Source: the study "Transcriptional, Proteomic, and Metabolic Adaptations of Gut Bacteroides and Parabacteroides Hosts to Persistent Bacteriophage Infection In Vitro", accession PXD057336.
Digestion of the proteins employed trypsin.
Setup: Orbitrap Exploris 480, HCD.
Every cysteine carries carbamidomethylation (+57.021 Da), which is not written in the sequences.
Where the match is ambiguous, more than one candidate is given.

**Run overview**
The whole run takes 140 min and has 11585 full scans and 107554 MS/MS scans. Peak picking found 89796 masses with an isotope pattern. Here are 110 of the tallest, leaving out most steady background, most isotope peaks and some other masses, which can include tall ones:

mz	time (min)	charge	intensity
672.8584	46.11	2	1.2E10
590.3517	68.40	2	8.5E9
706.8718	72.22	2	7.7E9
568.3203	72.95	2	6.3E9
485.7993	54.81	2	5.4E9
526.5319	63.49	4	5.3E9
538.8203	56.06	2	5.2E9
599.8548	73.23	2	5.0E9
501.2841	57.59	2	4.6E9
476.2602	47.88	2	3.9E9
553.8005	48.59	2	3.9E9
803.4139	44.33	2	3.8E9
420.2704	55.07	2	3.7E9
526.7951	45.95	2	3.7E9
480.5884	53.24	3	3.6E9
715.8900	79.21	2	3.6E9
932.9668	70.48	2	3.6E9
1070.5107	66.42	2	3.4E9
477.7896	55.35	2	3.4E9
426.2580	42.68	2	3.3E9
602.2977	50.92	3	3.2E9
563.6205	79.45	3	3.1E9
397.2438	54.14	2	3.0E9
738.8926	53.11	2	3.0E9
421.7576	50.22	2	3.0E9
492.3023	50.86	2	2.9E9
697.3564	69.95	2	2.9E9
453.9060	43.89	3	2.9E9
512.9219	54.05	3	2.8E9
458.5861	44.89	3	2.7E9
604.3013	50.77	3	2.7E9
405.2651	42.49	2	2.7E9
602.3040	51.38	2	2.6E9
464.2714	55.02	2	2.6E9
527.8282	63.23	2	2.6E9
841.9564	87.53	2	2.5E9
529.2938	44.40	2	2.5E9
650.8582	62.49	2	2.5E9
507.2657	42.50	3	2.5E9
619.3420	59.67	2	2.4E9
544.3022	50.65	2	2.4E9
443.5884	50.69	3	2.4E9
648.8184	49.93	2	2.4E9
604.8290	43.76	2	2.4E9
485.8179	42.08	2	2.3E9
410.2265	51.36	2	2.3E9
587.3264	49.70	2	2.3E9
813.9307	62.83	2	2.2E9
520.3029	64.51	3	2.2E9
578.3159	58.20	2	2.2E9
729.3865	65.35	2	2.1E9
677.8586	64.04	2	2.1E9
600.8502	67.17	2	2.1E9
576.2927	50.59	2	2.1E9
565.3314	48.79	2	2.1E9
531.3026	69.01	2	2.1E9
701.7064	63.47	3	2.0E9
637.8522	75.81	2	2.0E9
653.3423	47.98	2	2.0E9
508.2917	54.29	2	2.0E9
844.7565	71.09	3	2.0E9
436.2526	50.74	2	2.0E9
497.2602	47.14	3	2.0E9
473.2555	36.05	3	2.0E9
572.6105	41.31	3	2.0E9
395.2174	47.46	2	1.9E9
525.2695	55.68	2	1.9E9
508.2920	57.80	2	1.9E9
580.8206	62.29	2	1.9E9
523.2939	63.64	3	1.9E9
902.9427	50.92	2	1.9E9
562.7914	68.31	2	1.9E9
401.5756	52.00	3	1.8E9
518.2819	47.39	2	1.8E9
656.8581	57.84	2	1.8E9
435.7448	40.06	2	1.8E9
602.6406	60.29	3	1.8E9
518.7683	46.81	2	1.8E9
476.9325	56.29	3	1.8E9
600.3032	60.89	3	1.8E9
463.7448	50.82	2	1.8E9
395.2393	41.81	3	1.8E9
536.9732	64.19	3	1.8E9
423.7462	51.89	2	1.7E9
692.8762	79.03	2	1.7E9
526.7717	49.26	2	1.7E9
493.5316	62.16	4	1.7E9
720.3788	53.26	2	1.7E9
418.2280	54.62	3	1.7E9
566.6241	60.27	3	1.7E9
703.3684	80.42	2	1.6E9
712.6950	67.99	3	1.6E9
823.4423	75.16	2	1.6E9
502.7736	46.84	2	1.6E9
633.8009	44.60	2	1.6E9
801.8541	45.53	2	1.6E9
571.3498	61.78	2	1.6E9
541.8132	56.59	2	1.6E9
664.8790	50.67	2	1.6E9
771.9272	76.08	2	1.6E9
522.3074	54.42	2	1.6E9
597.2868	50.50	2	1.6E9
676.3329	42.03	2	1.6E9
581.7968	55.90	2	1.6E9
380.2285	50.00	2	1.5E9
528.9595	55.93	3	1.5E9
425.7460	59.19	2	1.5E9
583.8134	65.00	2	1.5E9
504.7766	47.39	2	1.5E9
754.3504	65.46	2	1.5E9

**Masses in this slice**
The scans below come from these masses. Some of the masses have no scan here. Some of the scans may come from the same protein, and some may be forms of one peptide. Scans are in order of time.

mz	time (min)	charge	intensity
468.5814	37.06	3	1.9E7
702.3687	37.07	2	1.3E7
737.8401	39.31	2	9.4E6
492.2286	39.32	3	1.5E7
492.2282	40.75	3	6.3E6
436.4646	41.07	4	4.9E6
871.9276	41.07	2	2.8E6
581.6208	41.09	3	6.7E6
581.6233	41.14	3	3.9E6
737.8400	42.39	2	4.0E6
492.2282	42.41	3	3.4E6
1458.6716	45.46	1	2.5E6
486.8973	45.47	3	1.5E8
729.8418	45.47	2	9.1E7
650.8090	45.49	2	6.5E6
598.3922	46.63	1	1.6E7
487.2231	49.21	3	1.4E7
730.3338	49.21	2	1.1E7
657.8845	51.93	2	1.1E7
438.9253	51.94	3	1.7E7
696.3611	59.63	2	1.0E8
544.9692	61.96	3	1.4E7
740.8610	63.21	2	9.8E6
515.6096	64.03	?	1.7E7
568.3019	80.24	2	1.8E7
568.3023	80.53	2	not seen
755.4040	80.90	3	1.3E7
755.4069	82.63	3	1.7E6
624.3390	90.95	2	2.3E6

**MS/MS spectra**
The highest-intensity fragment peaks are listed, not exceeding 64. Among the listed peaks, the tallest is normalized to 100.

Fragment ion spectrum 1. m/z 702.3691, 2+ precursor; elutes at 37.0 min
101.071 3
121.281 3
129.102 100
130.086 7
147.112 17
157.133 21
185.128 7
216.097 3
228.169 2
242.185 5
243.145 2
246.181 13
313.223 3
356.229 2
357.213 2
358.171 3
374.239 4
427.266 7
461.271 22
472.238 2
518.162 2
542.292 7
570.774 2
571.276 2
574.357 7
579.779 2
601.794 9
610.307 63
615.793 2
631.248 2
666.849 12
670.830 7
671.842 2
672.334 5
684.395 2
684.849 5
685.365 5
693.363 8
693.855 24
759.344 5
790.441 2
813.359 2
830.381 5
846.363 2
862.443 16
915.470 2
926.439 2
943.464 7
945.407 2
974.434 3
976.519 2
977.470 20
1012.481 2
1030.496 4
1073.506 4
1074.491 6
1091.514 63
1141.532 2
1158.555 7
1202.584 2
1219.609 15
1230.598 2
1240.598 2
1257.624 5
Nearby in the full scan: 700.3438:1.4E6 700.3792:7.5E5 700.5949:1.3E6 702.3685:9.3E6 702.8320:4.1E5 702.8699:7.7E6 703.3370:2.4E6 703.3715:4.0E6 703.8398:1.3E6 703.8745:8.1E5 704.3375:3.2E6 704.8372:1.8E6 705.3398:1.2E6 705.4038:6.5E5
Candidate: ALKNDCQISQVK - 99%
Annotation: 101.07 [Q immonium], 129.10 [y1-H2O], 130.09 [y1-NH3], 147.11 [y1], 157.13 [a2], 185.13 [b2], 216.10 [internal SQ], 228.17 [y2-H2O], 242.19 [internal LK], 243.15 [internal KN], 246.18 [y2], 313.22 [b3], 356.23 [y3-H2O], 357.21 [y3-NH3], 358.17 [internal KND], 374.24 [y3], 427.27 [b4], 461.27 [y4], 472.24 [b8²⁺], 518.16 [internal NDCQ], 542.29 [b5], 570.77 [b10-H2O²⁺], 571.28 [b10-H2O²⁺ iso1], 574.36 [y5], 579.78 [b10²⁺], 601.79 [y10-NH3²⁺], 610.31 [y10²⁺], 666.85 [y11²⁺], 693.36 [precursor-H2O²⁺], 693.86 [precursor-NH3²⁺], 813.36 [b7-NH3], 830.38 [b7], 862.44 [y7], 915.47 [a8], 926.44 [b8-NH3], 943.46 [b8], 977.47 [y8], 1012.48 [b9-H2O], 1030.50 [b9], 1073.51 [y9-H2O], 1074.49 [y9-NH3], 1091.51 [y9], 1141.53 [b10-NH3], 1158.56 [b10], 1202.58 [y10-NH3], 1219.61 [y10], 1240.60 [b11-NH3], 1257.62 [b11]

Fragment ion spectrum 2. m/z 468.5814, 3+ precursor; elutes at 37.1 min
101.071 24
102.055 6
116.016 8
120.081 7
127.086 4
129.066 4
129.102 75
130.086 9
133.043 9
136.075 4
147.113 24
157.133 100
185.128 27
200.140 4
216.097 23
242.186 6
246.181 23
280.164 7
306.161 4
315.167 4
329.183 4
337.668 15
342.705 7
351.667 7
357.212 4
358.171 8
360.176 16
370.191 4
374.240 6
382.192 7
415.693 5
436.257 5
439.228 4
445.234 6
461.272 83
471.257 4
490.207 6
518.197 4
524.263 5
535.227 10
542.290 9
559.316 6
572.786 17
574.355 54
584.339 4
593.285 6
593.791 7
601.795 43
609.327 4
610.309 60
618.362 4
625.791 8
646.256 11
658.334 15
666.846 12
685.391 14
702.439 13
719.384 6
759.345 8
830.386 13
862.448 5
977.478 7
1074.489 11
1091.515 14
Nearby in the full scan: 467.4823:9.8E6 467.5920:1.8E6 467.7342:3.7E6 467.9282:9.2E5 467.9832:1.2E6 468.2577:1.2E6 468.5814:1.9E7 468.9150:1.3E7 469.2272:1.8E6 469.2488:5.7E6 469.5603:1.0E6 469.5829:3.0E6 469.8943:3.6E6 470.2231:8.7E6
The same neutral mass as scan 1, in a different charge state and at about the same time. Shared peaks include scan 1's y3, y4, y5, y7, y8, y9, y10²⁺ and y11²⁺.
Candidate: ALKNDCQISQVK - 99%
Annotation: 101.07 [Q immonium], 129.10 [y1-H2O], 130.09 [y1-NH3], 133.04 [C(cam) immonium], 147.11 [y1], 157.13 [a2], 185.13 [b2], 216.10 [internal SQ], 242.19 [internal LK], 246.18 [y2], 315.17 [internal SQV], 329.18 [internal QIS], 342.71 [y6-H2O²⁺], 351.67 [b6²⁺], 357.21 [y3-NH3], 358.17 [internal KND], 374.24 [y3], 415.69 [b7²⁺], 461.27 [y4], 471.26 [internal LKND], 542.29 [b5], 574.36 [y5], 601.80 [y10-NH3²⁺], 610.31 [y10²⁺], 658.33 [y11-NH3²⁺], 666.85 [y11²⁺], 685.39 [y6-NH3], 830.39 [b7], 862.45 [y7], 977.48 [y8], 1074.49 [y9-NH3], 1091.52 [y9]

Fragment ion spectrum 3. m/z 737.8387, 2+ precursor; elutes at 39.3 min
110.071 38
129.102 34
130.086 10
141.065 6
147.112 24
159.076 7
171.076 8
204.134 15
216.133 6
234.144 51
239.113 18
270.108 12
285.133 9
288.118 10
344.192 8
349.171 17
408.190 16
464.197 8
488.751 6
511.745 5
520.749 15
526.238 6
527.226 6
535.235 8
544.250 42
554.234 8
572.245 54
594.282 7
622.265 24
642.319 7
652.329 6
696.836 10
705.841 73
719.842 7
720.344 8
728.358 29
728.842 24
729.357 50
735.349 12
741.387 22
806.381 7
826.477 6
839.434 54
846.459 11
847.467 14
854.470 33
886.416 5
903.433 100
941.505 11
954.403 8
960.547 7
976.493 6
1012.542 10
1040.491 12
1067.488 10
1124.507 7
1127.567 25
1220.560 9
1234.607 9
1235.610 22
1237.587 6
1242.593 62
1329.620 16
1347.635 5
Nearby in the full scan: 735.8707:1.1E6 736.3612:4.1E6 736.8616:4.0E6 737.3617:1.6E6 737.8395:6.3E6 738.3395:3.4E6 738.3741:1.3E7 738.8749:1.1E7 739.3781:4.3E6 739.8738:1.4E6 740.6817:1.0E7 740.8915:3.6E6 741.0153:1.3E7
Candidate: GTEFHPGNNIGM[+15.9949]GK - 99%
Annotation: 110.07 [H immonium], 129.10 [y1-H2O], 130.09 [y1-NH3], 141.07 [b2-H2O], 147.11 [y1], 159.08 [b2], 204.13 [y2], 270.11 [b3-H2O], 288.12 [b3], 344.19 [y4-CH4SO], 408.19 [y4], 488.75 [y10-CH4SO²⁺], 520.75 [y10²⁺], 544.25 [a5], 554.23 [b5-H2O], 572.25 [b5], 594.28 [y11²⁺], 705.84 [precursor-CH4SO²⁺], 806.38 [y8], 839.43 [y9-CH4SO], 903.43 [y9], 954.40 [b9], 976.49 [y10-CH4SO], 1040.49 [y10], 1067.49 [b10], 1124.51 [b11]
Probably mixed in: VRGEEAVISADDSK [z=2] - 234.14 [y2], 349.17 [y3], 464.20 [y4], 535.24 [y5], 622.27 [y6], 642.32 [b6], 735.35 [y7], 741.39 [b7], 854.47 [b8], 941.51 [b9], 1012.54 [b10], 1127.57 [b11], 1220.56 [y12], 1242.59 [b12], 1329.62 [b13]

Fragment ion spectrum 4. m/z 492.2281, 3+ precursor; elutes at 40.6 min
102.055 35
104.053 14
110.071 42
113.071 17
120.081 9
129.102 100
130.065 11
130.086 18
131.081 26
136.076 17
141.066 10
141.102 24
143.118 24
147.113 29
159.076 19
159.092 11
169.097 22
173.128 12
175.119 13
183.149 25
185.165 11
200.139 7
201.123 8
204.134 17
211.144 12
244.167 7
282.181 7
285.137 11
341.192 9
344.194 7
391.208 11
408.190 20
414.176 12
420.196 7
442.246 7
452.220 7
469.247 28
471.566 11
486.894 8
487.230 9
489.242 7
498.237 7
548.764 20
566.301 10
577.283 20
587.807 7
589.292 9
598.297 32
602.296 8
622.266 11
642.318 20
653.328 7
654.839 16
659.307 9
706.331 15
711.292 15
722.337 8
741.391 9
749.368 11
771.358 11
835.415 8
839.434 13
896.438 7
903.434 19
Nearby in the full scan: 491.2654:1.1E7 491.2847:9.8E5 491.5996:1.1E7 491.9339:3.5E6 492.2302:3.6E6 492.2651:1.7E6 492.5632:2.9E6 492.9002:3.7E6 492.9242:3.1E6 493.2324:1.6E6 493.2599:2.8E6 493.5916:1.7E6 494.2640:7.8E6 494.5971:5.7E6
Same neutral mass as scan 3, at another charge. Shared peaks include scan 3's b2, y1, y2, y4 and y9.
Candidate: GTEFHPGNNIGM[+15.9949]GK - 90%
Annotation: 102.06 [E immonium], 104.05 [M immonium], 110.07 [H immonium], 120.08 [F immonium], 129.10 [y1-H2O], 130.09 [y1-NH3], 131.08 [a2], 141.07 [b2-H2O], 147.11 [y1], 159.08 [b2], 204.13 [y2], 344.19 [y4-CH4SO], 408.19 [y4], 414.18 [internal EFH], 452.22 [y9²⁺], 839.43 [y9-CH4SO], 903.43 [y9]

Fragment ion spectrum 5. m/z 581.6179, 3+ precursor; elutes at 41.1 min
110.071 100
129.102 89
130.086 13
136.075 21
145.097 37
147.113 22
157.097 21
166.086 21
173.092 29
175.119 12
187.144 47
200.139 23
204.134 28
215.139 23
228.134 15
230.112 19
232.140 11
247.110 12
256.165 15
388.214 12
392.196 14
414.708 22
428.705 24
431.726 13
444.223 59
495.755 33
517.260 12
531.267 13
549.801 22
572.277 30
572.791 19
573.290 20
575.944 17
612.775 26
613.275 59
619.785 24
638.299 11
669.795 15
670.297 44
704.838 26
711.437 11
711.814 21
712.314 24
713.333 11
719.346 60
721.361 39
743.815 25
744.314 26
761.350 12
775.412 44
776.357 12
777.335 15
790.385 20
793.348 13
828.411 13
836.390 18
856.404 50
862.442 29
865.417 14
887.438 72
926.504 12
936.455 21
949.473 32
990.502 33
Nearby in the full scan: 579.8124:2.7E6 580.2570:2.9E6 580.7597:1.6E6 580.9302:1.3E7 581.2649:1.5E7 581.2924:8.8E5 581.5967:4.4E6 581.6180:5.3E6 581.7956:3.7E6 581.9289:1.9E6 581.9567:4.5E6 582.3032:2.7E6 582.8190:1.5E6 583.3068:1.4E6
Candidate: QRGTEFHPGNNIGMGK - 99%
Annotation: 110.07 [H immonium], 129.10 [y1-H2O], 130.09 [y1-NH3], 147.11 [y1], 204.13 [y2], 392.20 [y4], 428.71 [b7²⁺], 444.22 [y9²⁺], 572.28 [b5], 575.94 [precursor-NH3³⁺], 619.79 [b11²⁺], 704.84 [b13²⁺], 719.35 [b6], 761.35 [b14-H2O²⁺], 790.39 [y8], 828.41 [a7], 856.40 [b7], 887.44 [y9]

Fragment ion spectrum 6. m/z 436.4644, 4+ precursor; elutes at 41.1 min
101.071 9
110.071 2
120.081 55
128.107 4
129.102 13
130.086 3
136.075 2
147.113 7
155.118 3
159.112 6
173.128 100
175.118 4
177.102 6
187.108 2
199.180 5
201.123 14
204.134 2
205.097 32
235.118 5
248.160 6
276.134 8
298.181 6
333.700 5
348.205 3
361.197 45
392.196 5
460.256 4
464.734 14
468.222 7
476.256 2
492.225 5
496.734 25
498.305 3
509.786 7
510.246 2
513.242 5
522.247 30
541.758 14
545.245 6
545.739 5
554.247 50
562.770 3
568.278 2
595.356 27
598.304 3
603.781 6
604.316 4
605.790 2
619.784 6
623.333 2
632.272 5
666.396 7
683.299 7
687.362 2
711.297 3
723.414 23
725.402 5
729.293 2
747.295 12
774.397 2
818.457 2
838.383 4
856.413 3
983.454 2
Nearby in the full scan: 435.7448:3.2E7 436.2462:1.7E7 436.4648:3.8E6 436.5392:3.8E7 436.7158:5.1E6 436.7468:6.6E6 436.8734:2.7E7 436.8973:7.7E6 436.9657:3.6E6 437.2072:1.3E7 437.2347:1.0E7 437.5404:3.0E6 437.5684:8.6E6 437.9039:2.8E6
Same neutral mass as scan 5, in a different charge state and at about the same time. The peaks in common include scan 5's b7, b11²⁺, y1, y2 and y4.
Candidate: QRGTEFHPGNNIGMGK - 90%
Annotation: 101.07 [a1], 110.07 [H immonium], 120.08 [F immonium], 129.10 [y1-H2O], 130.09 [y1-NH3], 147.11 [y1], 187.11 [y2-NH3], 204.13 [y2], 392.20 [y4], 468.22 [b8-H2O²⁺], 496.73 [b9-H2O²⁺], 554.25 [b10-NH3²⁺], 562.77 [b10²⁺], 619.78 [b11²⁺], 838.38 [b7-H2O], 856.41 [b7]
Probably mixed in: FGAPHITK [z=2] - 205.10 [b2], 248.16 [y2], 276.13 [b3], 498.31 [y4], 510.25 [b5], 595.36 [y5], 623.33 [b6], 666.40 [y6], 723.41 [y7]

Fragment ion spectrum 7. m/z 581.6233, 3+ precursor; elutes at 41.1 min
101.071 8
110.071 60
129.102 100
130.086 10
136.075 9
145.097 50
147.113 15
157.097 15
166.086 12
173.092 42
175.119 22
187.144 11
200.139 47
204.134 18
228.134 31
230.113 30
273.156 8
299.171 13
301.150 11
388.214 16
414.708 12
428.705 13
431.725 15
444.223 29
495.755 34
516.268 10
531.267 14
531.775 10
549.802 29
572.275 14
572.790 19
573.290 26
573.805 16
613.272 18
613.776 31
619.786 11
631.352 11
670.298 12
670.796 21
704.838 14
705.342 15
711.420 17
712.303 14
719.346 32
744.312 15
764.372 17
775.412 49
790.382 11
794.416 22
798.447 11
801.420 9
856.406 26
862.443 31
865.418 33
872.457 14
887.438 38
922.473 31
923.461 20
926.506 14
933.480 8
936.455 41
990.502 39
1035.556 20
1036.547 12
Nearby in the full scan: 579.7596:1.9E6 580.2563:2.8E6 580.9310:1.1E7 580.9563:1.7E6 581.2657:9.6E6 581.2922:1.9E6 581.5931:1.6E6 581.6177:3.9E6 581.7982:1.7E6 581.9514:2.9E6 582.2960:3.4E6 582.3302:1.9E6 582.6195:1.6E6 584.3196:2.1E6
The same precursor as scan 5 and at about the same time. Recurring here: scan 5's b7²⁺, b11²⁺, b13²⁺, y1, y2, y8, y9 and y9²⁺.
Candidate: QRGTEFHPGNNIGMGK - 90%
Annotation: 101.07 [a1], 110.07 [H immonium], 129.10 [y1-H2O], 130.09 [y1-NH3], 147.11 [y1], 204.13 [y2], 428.71 [b7²⁺], 444.22 [y9²⁺], 572.28 [b5], 619.79 [b11²⁺], 704.84 [b13²⁺], 705.34 [b13²⁺ iso1], 719.35 [b6], 790.38 [y8], 856.41 [b7], 887.44 [y9]
Probably mixed in: NLATSQM[+15.9949]VQR [z=2] - 175.12 [y1], 228.13 [b2], 299.17 [b3], 764.37 [y6], 865.42 [y7], 936.46 [y8]

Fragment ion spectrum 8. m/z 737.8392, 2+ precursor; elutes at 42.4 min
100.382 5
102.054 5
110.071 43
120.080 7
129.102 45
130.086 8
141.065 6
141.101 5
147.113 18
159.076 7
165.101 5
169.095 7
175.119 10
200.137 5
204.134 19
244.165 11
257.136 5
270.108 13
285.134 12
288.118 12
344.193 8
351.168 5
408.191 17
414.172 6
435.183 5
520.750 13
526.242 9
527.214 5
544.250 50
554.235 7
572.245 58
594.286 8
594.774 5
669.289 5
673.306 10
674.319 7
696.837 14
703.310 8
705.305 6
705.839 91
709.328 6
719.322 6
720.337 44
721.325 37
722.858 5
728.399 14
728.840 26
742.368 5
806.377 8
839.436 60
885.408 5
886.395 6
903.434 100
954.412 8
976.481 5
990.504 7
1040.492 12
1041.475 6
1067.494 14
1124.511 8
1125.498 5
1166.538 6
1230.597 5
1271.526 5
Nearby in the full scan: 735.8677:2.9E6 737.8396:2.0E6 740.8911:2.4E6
The same precursor as scan 3, but 3 min later. The peaks in common include scan 3's y1, y2, y4, y8, y9, y10, y10²⁺ and y11²⁺.
Candidate: GTEFHPGNNIGM[+15.9949]GK - 99%
Annotation: 102.05 [E immonium], 110.07 [H immonium], 120.08 [F immonium], 129.10 [y1-H2O], 130.09 [y1-NH3], 141.07 [b2-H2O], 147.11 [y1], 159.08 [b2], 204.13 [y2], 270.11 [b3-H2O], 285.13 [internal FH], 288.12 [b3], 344.19 [y4-CH4SO], 351.17 [y3], 408.19 [y4], 435.18 [b4], 520.75 [y10²⁺], 544.25 [a5], 554.24 [b5-H2O], 572.25 [b5], 594.29 [y11²⁺], 705.84 [precursor-CH4SO²⁺], 709.33 [y13²⁺], 728.84 [precursor-H2O²⁺], 806.38 [y8], 839.44 [y9-CH4SO], 903.43 [y9], 954.41 [b9], 1040.49 [y10], 1067.49 [b10], 1124.51 [b11]

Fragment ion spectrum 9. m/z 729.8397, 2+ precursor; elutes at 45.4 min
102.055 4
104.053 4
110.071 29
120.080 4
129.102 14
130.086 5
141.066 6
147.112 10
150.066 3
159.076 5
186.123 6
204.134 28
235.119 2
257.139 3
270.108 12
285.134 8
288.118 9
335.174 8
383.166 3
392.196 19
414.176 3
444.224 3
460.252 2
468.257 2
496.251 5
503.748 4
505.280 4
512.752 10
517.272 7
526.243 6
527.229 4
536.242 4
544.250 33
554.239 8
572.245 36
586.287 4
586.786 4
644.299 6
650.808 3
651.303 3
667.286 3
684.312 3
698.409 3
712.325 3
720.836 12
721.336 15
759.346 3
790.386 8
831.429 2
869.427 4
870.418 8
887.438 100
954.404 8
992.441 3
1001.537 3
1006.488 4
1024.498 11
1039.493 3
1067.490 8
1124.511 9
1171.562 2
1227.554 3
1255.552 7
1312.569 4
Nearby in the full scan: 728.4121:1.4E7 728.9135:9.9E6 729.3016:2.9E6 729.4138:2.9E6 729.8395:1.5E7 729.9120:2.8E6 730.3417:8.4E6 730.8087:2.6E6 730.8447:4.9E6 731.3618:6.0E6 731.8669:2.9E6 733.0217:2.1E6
Against scan 4, this peptide measures about 16.00 Da lighter. Shared peaks include that scan's b2, y1 and y2. Moved by the same mass, divided by the ion's charge: scan 4's y4 to 392.20, y9 to 887.44, y9²⁺ to 444.22.
Candidate: GTEFHPGNNIGMGK - 99%
Annotation: 102.06 [E immonium], 104.05 [M immonium], 110.07 [H immonium], 120.08 [F immonium], 129.10 [y1-H2O], 130.09 [y1-NH3], 141.07 [b2-H2O], 147.11 [y1], 159.08 [b2], 186.12 [y2-H2O], 204.13 [y2], 235.12 [internal HP], 257.14 [internal FH-CO], 270.11 [b3-H2O], 285.13 [internal FH], 288.12 [b3], 335.17 [y3], 383.17 [internal PGNN], 392.20 [y4], 414.18 [internal EFH], 444.22 [y9²⁺], 496.25 [internal PGNNI], 505.28 [y5], 512.75 [y10²⁺], 544.25 [a5], 554.24 [b5-H2O], 572.25 [b5], 586.29 [y11²⁺], 586.79 [y11²⁺ iso1], 650.81 [y12²⁺], 720.84 [precursor-H2O²⁺], 721.34 [precursor-H2O²⁺ iso1], 790.39 [y8], 870.42 [y9-NH3], 887.44 [y9], 954.40 [b9], 1024.50 [y10], 1039.49 [a10], 1067.49 [b10], 1124.51 [b11], 1171.56 [y11], 1227.55 [a12], 1255.55 [b12], 1312.57 [b13]

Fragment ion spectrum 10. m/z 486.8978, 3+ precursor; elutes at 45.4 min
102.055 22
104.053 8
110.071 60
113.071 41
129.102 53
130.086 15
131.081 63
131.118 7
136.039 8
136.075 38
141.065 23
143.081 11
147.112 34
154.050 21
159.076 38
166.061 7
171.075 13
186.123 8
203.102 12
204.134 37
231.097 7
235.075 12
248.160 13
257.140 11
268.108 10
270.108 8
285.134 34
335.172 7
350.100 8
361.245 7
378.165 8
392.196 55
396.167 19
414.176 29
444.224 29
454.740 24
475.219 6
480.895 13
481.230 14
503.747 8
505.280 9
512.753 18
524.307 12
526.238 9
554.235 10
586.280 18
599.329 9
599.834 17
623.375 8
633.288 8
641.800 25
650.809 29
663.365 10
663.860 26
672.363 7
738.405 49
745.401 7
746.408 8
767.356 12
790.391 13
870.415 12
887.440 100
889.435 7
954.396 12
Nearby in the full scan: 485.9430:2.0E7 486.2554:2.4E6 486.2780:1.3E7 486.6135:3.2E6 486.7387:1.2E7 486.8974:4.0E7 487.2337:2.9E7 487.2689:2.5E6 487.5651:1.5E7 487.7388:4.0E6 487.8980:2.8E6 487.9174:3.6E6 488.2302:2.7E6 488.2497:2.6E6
Same neutral mass as scan 9, in a different charge state and at about the same time. Shared peaks include that scan's y3, y4, y5, y8, y9, y9²⁺, y10²⁺ and y12²⁺.
Candidate: GTEFHPGNNIGMGK - 99%
Annotation: 102.06 [E immonium], 104.05 [M immonium], 110.07 [H immonium], 129.10 [y1-H2O], 130.09 [y1-NH3], 131.08 [a2], 141.07 [b2-H2O], 147.11 [y1], 159.08 [b2], 186.12 [y2-H2O], 203.10 [internal TE-CO], 204.13 [y2], 231.10 [internal TE], 257.14 [internal FH-CO], 270.11 [b3-H2O], 285.13 [internal FH], 335.17 [y3], 378.17 [internal TEF], 392.20 [y4], 396.17 [internal EFH-H2O], 414.18 [internal EFH], 444.22 [y9²⁺], 480.90 [precursor-H2O³⁺], 481.23 [precursor-H2O³⁺ iso1], 505.28 [y5], 512.75 [y10²⁺], 554.24 [b5-H2O], 641.80 [y12-H2O²⁺], 650.81 [y12²⁺], 790.39 [y8], 870.42 [y9-NH3], 887.44 [y9], 954.40 [b9]
Probably mixed in: SM[+15.9949]DVYITK [z=2] - 235.08 [b2], 248.16 [y2], 350.10 [b3], 361.25 [y3], 524.31 [y4], 623.38 [y5], 738.41 [y6]

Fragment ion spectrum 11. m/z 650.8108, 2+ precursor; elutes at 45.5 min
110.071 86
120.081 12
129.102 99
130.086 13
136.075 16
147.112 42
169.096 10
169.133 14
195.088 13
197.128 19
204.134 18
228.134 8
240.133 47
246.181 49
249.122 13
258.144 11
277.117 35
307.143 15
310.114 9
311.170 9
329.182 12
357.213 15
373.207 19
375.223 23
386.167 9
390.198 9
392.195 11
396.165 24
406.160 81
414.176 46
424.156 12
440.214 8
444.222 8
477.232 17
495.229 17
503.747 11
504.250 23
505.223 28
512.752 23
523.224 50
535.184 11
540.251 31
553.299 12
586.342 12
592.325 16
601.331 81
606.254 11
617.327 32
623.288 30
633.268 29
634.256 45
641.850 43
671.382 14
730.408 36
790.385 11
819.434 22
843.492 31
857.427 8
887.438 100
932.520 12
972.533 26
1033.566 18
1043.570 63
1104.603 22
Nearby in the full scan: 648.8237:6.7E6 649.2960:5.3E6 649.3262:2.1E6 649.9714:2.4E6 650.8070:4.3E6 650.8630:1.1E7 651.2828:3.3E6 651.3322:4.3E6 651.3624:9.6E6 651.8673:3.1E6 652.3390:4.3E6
Compared with scan 9, the neutral mass is about 158.06 Da lighter. The two peak together, so the shorter may have broken off the longer in the ion source. Recurring here: scan 9's y1, y2, y4, y8, y9, y9²⁺ and y10²⁺. Moved by the same mass: scan 9's b5 to 414.18 (b3 here).
Candidate: EFHPGNNIGMGK - 99%
Annotation: 110.07 [H immonium], 120.08 [F immonium], 129.10 [y1-H2O], 130.09 [y1-NH3], 147.11 [y1], 204.13 [y2], 249.12 [a2], 277.12 [b2], 392.20 [y4], 396.17 [b3-H2O], 414.18 [b3], 444.22 [y9²⁺], 512.75 [y10²⁺], 790.39 [y8], 887.44 [y9]

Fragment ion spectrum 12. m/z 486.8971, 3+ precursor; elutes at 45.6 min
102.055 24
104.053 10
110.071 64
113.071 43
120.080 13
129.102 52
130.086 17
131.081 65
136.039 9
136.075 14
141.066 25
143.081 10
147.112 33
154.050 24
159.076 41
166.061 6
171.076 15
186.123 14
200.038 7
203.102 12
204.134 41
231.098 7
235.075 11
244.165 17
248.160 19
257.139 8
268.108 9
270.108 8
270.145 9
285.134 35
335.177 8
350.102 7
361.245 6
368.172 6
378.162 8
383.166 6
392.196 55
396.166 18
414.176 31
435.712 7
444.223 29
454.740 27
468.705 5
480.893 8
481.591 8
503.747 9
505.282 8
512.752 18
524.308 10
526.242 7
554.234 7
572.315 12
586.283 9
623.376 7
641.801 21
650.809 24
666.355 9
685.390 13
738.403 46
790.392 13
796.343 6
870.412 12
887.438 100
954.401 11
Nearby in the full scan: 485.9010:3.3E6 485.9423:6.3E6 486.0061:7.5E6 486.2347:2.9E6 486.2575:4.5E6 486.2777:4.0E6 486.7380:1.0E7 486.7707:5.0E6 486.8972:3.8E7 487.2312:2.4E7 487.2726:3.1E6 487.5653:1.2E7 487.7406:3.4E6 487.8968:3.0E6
The same precursor as scan 10 and at about the same time. Shared peaks include that scan's y3, y4, y5, y8, y9, y9²⁺, y10²⁺ and y12²⁺.
Candidate: GTEFHPGNNIGMGK - 99%
Annotation: 102.06 [E immonium], 104.05 [M immonium], 110.07 [H immonium], 120.08 [F immonium], 129.10 [y1-H2O], 130.09 [y1-NH3], 131.08 [a2], 141.07 [b2-H2O], 147.11 [y1], 159.08 [b2], 186.12 [y2-H2O], 203.10 [internal TE-CO], 204.13 [y2], 231.10 [internal TE], 257.14 [internal FH-CO], 270.11 [b3-H2O], 285.13 [internal FH], 335.18 [y3], 378.16 [internal TEF], 383.17 [internal PGNN], 392.20 [y4], 396.17 [internal EFH-H2O], 414.18 [internal EFH], 435.71 [y9-NH3²⁺], 444.22 [y9²⁺], 468.71 [b9-H2O²⁺], 480.89 [precursor-H2O³⁺], 505.28 [y5], 512.75 [y10²⁺], 554.23 [b5-H2O], 586.28 [y11²⁺], 641.80 [y12-H2O²⁺], 650.81 [y12²⁺], 790.39 [y8], 870.41 [y9-NH3], 887.44 [y9], 954.40 [b9]
Probably mixed in: SM[+15.9949]DVYITK [z=2] - 235.08 [b2], 248.16 [y2], 350.10 [b3], 361.25 [y3], 524.31 [y4], 623.38 [y5], 738.40 [y6]

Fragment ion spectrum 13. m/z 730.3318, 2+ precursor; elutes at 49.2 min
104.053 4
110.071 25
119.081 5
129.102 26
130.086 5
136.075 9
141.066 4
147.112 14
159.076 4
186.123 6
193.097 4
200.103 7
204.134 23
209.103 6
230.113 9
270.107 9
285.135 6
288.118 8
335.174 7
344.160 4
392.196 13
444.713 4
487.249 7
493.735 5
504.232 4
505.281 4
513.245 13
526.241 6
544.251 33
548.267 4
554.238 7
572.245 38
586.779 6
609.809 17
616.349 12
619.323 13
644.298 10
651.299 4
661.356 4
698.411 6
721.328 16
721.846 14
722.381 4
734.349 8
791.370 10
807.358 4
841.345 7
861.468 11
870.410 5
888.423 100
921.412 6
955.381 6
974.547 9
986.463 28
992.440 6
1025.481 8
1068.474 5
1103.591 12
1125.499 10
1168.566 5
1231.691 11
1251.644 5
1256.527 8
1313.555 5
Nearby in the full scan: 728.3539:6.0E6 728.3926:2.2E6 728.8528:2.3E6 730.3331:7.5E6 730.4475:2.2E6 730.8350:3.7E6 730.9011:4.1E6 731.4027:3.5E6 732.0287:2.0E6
Against scan 10, this peptide measures about 0.98 Da heavier. Recurring here: that scan's b2, y1, y2, y3, y4 and y5. Shifted by that mass, divided by the ion's charge: scan 10's b9 to 955.38, y8 to 791.37, y9 to 888.42, y9²⁺ to 444.71, y10²⁺ to 513.25.
Candidate: GTEFHPGN[+0.9840]NIGMGK - 99%
Annotation: 104.05 [M immonium], 110.07 [H immonium], 129.10 [y1-H2O], 130.09 [y1-NH3], 141.07 [b2-H2O], 147.11 [y1], 159.08 [b2], 186.12 [y2-H2O], 204.13 [y2], 270.11 [b3-H2O], 285.14 [internal FH], 288.12 [b3], 335.17 [y3], 392.20 [y4], 444.71 [y9²⁺], 505.28 [y5], 513.25 [y10²⁺], 544.25 [a5], 554.24 [b5-H2O], 572.25 [b5], 586.78 [y11²⁺], 619.32 [y6], 651.30 [y12²⁺], 721.33 [precursor-H2O²⁺], 734.35 [y7], 791.37 [y8], 841.35 [b8], 888.42 [y9], 955.38 [b9], 1025.48 [y10], 1068.47 [b10], 1125.50 [b11], 1256.53 [b12], 1313.56 [b13]

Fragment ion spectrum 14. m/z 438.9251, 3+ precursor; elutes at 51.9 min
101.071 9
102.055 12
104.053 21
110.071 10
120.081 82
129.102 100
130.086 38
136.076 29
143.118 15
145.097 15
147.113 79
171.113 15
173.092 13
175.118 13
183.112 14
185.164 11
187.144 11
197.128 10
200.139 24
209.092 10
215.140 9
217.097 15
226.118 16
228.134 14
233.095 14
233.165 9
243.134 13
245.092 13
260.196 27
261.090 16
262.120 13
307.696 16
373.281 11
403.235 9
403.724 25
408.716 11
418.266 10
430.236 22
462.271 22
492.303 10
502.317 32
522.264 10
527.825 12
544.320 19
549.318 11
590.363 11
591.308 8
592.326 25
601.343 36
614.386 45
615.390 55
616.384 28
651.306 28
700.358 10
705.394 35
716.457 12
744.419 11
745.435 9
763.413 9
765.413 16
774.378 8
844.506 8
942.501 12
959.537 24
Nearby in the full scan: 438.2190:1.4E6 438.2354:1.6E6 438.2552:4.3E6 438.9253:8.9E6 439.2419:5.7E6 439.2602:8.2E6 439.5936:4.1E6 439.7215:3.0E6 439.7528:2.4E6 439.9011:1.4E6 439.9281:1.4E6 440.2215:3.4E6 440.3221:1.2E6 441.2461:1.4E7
Candidate: LNKDQTLEIIK - 99%
Annotation: 101.07 [Q immonium], 102.06 [E immonium], 129.10 [y1-H2O], 130.09 [y1-NH3], 147.11 [y1], 187.14 [y3²⁺], 200.14 [a2], 228.13 [b2], 260.20 [y2], 373.28 [y3], 502.32 [y4], 544.32 [y9²⁺], 601.34 [y10²⁺], 700.36 [b6], 716.46 [y6], 844.51 [y7], 959.54 [y8]

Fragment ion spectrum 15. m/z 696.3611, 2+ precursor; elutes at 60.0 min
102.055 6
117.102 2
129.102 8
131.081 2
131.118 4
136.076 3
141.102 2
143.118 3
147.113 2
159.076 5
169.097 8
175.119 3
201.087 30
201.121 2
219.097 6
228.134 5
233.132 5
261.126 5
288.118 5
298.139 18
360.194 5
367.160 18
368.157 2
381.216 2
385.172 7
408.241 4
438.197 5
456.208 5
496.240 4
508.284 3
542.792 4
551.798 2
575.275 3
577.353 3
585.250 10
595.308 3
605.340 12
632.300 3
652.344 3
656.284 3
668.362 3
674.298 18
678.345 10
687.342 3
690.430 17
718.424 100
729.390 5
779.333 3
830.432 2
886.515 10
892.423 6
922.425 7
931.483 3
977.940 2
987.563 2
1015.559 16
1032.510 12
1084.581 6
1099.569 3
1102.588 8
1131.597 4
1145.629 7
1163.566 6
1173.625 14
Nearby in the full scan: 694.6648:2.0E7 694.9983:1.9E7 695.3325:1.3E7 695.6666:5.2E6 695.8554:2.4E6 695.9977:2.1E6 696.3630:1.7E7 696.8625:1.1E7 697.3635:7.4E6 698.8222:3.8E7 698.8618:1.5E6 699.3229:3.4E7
Candidate: RYVSVIPAESAEA - 99%
Annotation: 102.06 [E immonium], 131.08 [internal SA-CO], 136.08 [Y immonium], 141.10 [internal PA-CO], 159.08 [internal SA], 169.10 [internal PA], 201.09 [y2-H2O], 219.10 [y2], 288.12 [internal AES], 298.14 [internal PAE], 385.17 [internal PAES], 408.24 [b7²⁺], 456.21 [internal PAESA], 508.28 [b9²⁺], 542.79 [b10-H2O²⁺], 551.80 [b10²⁺], 585.25 [internal PAESAE], 605.34 [b5], 656.28 [y7-H2O], 674.30 [y7], 690.43 [a6], 718.42 [b6], 886.52 [b8], 987.56 [a9], 1015.56 [b9], 1084.58 [b10-H2O], 1102.59 [b10], 1145.63 [a11], 1173.63 [b11]

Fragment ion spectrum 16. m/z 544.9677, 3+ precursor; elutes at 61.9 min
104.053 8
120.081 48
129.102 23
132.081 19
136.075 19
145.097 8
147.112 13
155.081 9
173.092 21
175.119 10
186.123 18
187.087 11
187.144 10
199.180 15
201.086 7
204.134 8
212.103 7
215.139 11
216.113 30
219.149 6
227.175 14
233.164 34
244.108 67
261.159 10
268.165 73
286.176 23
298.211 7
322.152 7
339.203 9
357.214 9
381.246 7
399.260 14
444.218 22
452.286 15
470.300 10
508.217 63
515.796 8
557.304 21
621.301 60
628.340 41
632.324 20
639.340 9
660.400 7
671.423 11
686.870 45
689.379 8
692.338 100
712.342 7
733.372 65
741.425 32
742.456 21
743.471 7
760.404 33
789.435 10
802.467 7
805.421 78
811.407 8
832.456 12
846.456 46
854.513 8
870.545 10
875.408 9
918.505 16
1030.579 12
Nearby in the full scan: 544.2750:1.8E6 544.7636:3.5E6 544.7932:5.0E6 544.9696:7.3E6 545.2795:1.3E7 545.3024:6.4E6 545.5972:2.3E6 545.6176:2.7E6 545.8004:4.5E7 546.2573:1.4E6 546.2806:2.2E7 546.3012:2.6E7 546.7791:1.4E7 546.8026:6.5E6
Candidate: IFGGEVCKAGNIIVR - 99%
Annotation: 120.08 [F immonium], 175.12 [y1], 233.16 [a2], 261.16 [b2], 515.80 [y9²⁺], 671.42 [y6], 686.87 [y13²⁺], 742.46 [y7], 760.40 [y14²⁺], 870.55 [y8], 1030.58 [y9]
Probably mixed in: ATILALGEM[+15.9949]R [z=2] - 173.09 [b2], 286.18 [b3], 322.15 [y2], 399.26 [b4], 470.30 [b5], 508.22 [y4], 621.30 [y5], 692.34 [y6], 805.42 [y7], 918.51 [y8]

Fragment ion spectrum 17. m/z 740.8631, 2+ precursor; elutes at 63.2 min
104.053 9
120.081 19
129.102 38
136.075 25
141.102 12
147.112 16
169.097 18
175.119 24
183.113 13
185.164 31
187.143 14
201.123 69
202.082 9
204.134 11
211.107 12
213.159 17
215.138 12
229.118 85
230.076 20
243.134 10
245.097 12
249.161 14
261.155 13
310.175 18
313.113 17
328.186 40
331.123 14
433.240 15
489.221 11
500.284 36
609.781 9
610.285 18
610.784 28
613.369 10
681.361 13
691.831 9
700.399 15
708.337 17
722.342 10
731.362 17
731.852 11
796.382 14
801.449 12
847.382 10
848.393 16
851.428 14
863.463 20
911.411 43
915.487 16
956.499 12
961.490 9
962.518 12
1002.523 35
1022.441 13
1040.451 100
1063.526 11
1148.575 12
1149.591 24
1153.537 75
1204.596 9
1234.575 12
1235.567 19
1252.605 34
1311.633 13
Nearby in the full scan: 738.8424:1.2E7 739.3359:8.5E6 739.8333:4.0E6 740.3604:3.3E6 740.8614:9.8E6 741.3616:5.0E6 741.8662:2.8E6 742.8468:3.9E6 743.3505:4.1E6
Candidate: EVVIEDDTFTANK - 99%
Annotation: 120.08 [F immonium], 129.10 [y1-H2O], 147.11 [y1], 185.16 [internal VI-CO], 201.12 [a2], 211.11 [b2-H2O], 213.16 [internal VI], 215.14 [internal IE-CO], 229.12 [b2], 243.13 [internal IE], 261.16 [y2], 310.18 [b3-H2O], 328.19 [b3], 433.24 [y4], 681.36 [y6], 731.85 [precursor-H2O²⁺], 796.38 [y7], 911.41 [y8], 1022.44 [y9-H2O], 1040.45 [y9], 1153.54 [y10], 1235.57 [y11-NH3], 1252.61 [y11]

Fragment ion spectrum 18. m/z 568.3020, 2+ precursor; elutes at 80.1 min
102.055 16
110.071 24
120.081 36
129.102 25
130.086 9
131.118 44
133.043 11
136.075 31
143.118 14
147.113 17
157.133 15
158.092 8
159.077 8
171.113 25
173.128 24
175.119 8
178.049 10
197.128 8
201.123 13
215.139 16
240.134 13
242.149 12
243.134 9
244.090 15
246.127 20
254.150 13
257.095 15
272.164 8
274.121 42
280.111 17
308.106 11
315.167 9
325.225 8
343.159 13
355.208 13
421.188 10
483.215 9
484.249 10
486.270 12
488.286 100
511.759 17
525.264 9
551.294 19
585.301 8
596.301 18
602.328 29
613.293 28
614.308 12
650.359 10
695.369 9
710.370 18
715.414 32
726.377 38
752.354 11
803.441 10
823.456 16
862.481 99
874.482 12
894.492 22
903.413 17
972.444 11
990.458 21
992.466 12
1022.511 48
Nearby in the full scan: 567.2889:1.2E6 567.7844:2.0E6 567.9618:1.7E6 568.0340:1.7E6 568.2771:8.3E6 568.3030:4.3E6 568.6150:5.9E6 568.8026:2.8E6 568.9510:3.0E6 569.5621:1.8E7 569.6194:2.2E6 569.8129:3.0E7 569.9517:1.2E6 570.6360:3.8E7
Candidate: ICFINPPFK - 99%
Annotation: 120.08 [F immonium], 129.10 [y1-H2O], 130.09 [y1-NH3], 133.04 [C(cam) immonium], 147.11 [y1], 246.13 [a2], 274.12 [b2], 421.19 [b3], 488.29 [y4], 511.76 [y8²⁺], 585.30 [y5-NH3], 602.33 [y5], 715.41 [y6], 862.48 [y7], 1022.51 [y8]

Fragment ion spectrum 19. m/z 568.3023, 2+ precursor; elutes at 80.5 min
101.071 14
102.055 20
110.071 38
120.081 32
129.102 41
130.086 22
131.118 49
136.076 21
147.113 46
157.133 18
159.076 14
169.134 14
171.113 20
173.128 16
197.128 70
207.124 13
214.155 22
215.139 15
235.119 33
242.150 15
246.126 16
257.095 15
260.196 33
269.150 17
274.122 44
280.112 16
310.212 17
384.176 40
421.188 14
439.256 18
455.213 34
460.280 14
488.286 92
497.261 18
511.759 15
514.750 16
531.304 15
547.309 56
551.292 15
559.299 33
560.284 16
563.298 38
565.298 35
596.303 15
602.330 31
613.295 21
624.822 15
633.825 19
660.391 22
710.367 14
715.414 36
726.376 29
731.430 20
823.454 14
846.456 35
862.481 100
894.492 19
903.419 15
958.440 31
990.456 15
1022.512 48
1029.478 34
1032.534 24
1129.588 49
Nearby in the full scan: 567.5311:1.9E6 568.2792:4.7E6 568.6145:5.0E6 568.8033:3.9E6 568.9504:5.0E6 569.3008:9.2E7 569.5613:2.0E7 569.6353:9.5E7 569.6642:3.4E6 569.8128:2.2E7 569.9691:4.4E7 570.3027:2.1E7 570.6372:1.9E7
Same precursor as scan 18 and at about the same time. The peaks in common include scan 18's b3, y1, y4, y5, y6, y7, y8 and y8²⁺.
Candidate: ICFINPPFK - 99%
Annotation: 120.08 [F immonium], 129.10 [y1-H2O], 130.09 [y1-NH3], 147.11 [y1], 246.13 [a2], 274.12 [b2], 421.19 [b3], 488.29 [y4], 511.76 [y8²⁺], 559.30 [precursor-H2O²⁺], 602.33 [y5], 715.41 [y6], 862.48 [y7], 1022.51 [y8]
Probably mixed in: QLTPHPWDALSAELK [z=3] - 242.15 [b2], 260.20 [y2], 547.31 [y5], 660.39 [y6], 731.43 [y7], 846.46 [y8], 1032.53 [y9], 1129.59 [y10]

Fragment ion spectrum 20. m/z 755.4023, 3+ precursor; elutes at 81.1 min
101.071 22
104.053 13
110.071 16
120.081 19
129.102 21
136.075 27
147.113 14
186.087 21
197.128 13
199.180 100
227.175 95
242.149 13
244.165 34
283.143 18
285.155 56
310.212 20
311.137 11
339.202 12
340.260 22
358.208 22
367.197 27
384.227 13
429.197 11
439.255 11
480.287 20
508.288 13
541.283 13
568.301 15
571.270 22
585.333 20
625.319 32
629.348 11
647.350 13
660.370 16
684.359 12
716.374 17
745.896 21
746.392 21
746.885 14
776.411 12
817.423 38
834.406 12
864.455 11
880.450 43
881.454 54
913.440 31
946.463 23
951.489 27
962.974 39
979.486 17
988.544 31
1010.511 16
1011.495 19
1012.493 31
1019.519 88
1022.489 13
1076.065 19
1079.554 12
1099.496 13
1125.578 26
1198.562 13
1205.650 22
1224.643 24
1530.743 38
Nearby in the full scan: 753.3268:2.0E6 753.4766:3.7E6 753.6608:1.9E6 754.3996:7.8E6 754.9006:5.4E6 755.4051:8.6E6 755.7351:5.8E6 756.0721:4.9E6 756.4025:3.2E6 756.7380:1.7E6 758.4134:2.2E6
Candidate: ILLVGTHPSATDLETMNINPK - 99%
Annotation: 104.05 [M immonium], 110.07 [H immonium], 129.10 [y1-H2O], 147.11 [y1], 199.18 [a2], 227.18 [b2], 244.17 [y2], 340.26 [b3], 358.21 [y3], 585.33 [y5], 716.37 [y6], 817.42 [y7], 834.41 [y15²⁺], 913.44 [y17²⁺], 946.46 [y8], 962.97 [y18²⁺], 1010.51 [y19-H2O²⁺], 1019.52 [y19²⁺], 1076.07 [y20²⁺], 1205.65 [b12], 1530.74 [y14]
Probably mixed in: QGVVLMPELHAVQS [z=2] - 186.09 [b2], 285.16 [b3], 384.23 [b4], 880.45 [y8], 1011.50 [y9]

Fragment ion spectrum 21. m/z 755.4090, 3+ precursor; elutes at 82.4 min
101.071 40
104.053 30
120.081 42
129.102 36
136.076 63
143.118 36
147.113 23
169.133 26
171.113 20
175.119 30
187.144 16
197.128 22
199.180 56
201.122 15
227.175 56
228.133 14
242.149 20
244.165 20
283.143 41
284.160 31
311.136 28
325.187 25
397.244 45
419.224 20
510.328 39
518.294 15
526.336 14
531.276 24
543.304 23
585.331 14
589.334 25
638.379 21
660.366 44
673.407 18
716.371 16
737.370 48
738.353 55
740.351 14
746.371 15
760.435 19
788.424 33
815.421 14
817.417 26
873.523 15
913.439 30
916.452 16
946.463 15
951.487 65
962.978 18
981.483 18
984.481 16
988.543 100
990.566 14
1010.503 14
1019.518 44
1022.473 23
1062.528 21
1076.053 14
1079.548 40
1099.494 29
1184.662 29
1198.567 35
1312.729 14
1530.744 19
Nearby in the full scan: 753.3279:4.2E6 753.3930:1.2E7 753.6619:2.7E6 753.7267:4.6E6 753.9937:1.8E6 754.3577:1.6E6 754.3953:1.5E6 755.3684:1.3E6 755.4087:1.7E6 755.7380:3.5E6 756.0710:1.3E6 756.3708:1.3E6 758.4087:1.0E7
Same precursor as scan 20. The peaks in common include scan 20's y6, y7, y8, y14, y17²⁺, y18²⁺, y19²⁺ and y20²⁺.
Candidate: ILLVGTHPSATDLETMNINPK - 90%
Annotation: 104.05 [M immonium], 129.10 [y1-H2O], 147.11 [y1], 199.18 [a2], 227.18 [b2], 244.17 [y2], 325.19 [internal INP], 585.33 [y5], 716.37 [y6], 817.42 [y7], 913.44 [y17²⁺], 946.46 [y8], 962.98 [y18²⁺], 1010.50 [y19-H2O²⁺], 1019.52 [y19²⁺], 1076.05 [y20²⁺], 1530.74 [y14]
Probably mixed in: KGQVLFSIDPVQYQAAVNSAK [z=3] - 419.22 [y4], 518.29 [y5], 526.34 [b5], 660.37 [y7], 760.44 [b7], 788.42 [y8], 873.52 [b8], 951.49 [y9], 988.54 [b9], 1079.55 [y10], 1184.66 [b11], 1312.73 [b12]

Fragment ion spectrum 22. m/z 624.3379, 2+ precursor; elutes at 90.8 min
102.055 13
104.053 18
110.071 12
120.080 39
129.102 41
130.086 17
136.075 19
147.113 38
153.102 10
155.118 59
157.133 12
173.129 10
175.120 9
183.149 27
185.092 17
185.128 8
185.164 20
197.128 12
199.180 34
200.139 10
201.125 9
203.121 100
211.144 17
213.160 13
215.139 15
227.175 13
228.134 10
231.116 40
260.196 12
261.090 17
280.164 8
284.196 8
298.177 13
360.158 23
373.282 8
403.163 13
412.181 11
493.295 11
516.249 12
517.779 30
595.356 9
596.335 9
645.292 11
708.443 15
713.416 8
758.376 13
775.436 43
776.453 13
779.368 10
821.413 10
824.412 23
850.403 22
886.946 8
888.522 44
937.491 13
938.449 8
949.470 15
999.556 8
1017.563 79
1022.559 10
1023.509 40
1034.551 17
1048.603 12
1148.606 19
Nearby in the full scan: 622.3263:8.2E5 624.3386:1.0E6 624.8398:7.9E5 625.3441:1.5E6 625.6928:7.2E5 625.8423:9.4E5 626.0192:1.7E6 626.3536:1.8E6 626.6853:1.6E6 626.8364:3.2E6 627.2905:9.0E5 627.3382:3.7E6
Candidate: VMEICELLIK - 99%
Annotation: 102.06 [E immonium], 104.05 [M immonium], 129.10 [y1-H2O], 130.09 [y1-NH3], 147.11 [y1], 203.12 [a2], 231.12 [b2], 260.20 [y2], 360.16 [b3], 373.28 [y3], 403.16 [internal EIC], 516.25 [internal ICEL], 775.44 [y6], 888.52 [y7], 999.56 [y8-H2O], 1017.56 [y8], 1148.61 [y9]

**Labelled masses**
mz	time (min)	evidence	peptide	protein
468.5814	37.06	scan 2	ALKNDCQISQVK	Radical SAM protein (A0A4Q5HF10)
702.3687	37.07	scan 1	ALKNDCQISQVK	Radical SAM protein (A0A4Q5HF10)
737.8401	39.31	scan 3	GTEFHPGNNIGM[+15.9949]GK	rpmA
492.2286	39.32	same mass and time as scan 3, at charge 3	GTEFHPGNNIGM[+15.9949]GK	rpmA
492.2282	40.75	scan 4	GTEFHPGNNIGM[+15.9949]GK	rpmA
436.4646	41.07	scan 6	QRGTEFHPGNNIGMGK	rpmA
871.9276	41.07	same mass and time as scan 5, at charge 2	QRGTEFHPGNNIGMGK	rpmA
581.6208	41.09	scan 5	QRGTEFHPGNNIGMGK	rpmA
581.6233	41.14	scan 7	QRGTEFHPGNNIGMGK	rpmA
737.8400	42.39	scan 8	GTEFHPGNNIGM[+15.9949]GK	rpmA
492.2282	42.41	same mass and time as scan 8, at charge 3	GTEFHPGNNIGM[+15.9949]GK	rpmA
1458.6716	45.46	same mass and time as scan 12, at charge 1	GTEFHPGNNIGMGK	rpmA
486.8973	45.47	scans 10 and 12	GTEFHPGNNIGMGK	rpmA
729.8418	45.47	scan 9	GTEFHPGNNIGMGK	rpmA
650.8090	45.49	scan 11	EFHPGNNIGMGK	rpmA
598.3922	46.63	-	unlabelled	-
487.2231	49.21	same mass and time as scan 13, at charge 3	GTEFHPGN[+0.9840]NIGMGK	rpmA
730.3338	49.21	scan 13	GTEFHPGN[+0.9840]NIGMGK	rpmA
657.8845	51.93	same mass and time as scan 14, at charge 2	LNKDQTLEIIK	Radical SAM protein (A0A4Q5HF10)
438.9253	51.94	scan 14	LNKDQTLEIIK	Radical SAM protein (A0A4Q5HF10)
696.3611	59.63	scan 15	RYVSVIPAESAEA	rpmA
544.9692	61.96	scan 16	IFGGEVCKAGNIIVR	rpmA
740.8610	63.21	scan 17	EVVIEDDTFTANK	Radical SAM protein (A0A4Q5HF10)
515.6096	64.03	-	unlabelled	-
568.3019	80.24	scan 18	ICFINPPFK	Radical SAM protein (A0A4Q5HF10)
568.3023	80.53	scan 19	ICFINPPFK	Radical SAM protein (A0A4Q5HF10)
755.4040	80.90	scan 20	ILLVGTHPSATDLETMNINPK	Radical SAM protein (A0A4Q5HF10)
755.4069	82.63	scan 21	ILLVGTHPSATDLETMNINPK	Radical SAM protein (A0A4Q5HF10)
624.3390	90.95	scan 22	VMEICELLIK	Radical SAM protein (A0A4Q5HF10)

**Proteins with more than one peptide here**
- Scans 1, 2, 14, 17, 18, 19, 20, 21 and 22: 6 peptides of Radical SAM protein (EAJ06_09255, A0A4Q5HF10, Bacteroides intestinalis). These scans cover residues 3-11, 62-72, 109-129, 148-159, 261-273 and 276-285 of its 486 residues.
- Scans 3, 4, 5, 6, 7, 8, 9, 10, 11, 12, 13, 15 and 16: 5 peptides of Large ribosomal subunit protein bL27 (rpmA, A0A3E4KZW0, Bacteroides intestinalis). These scans cover residues 25-55 and 77-89 of its 89 residues.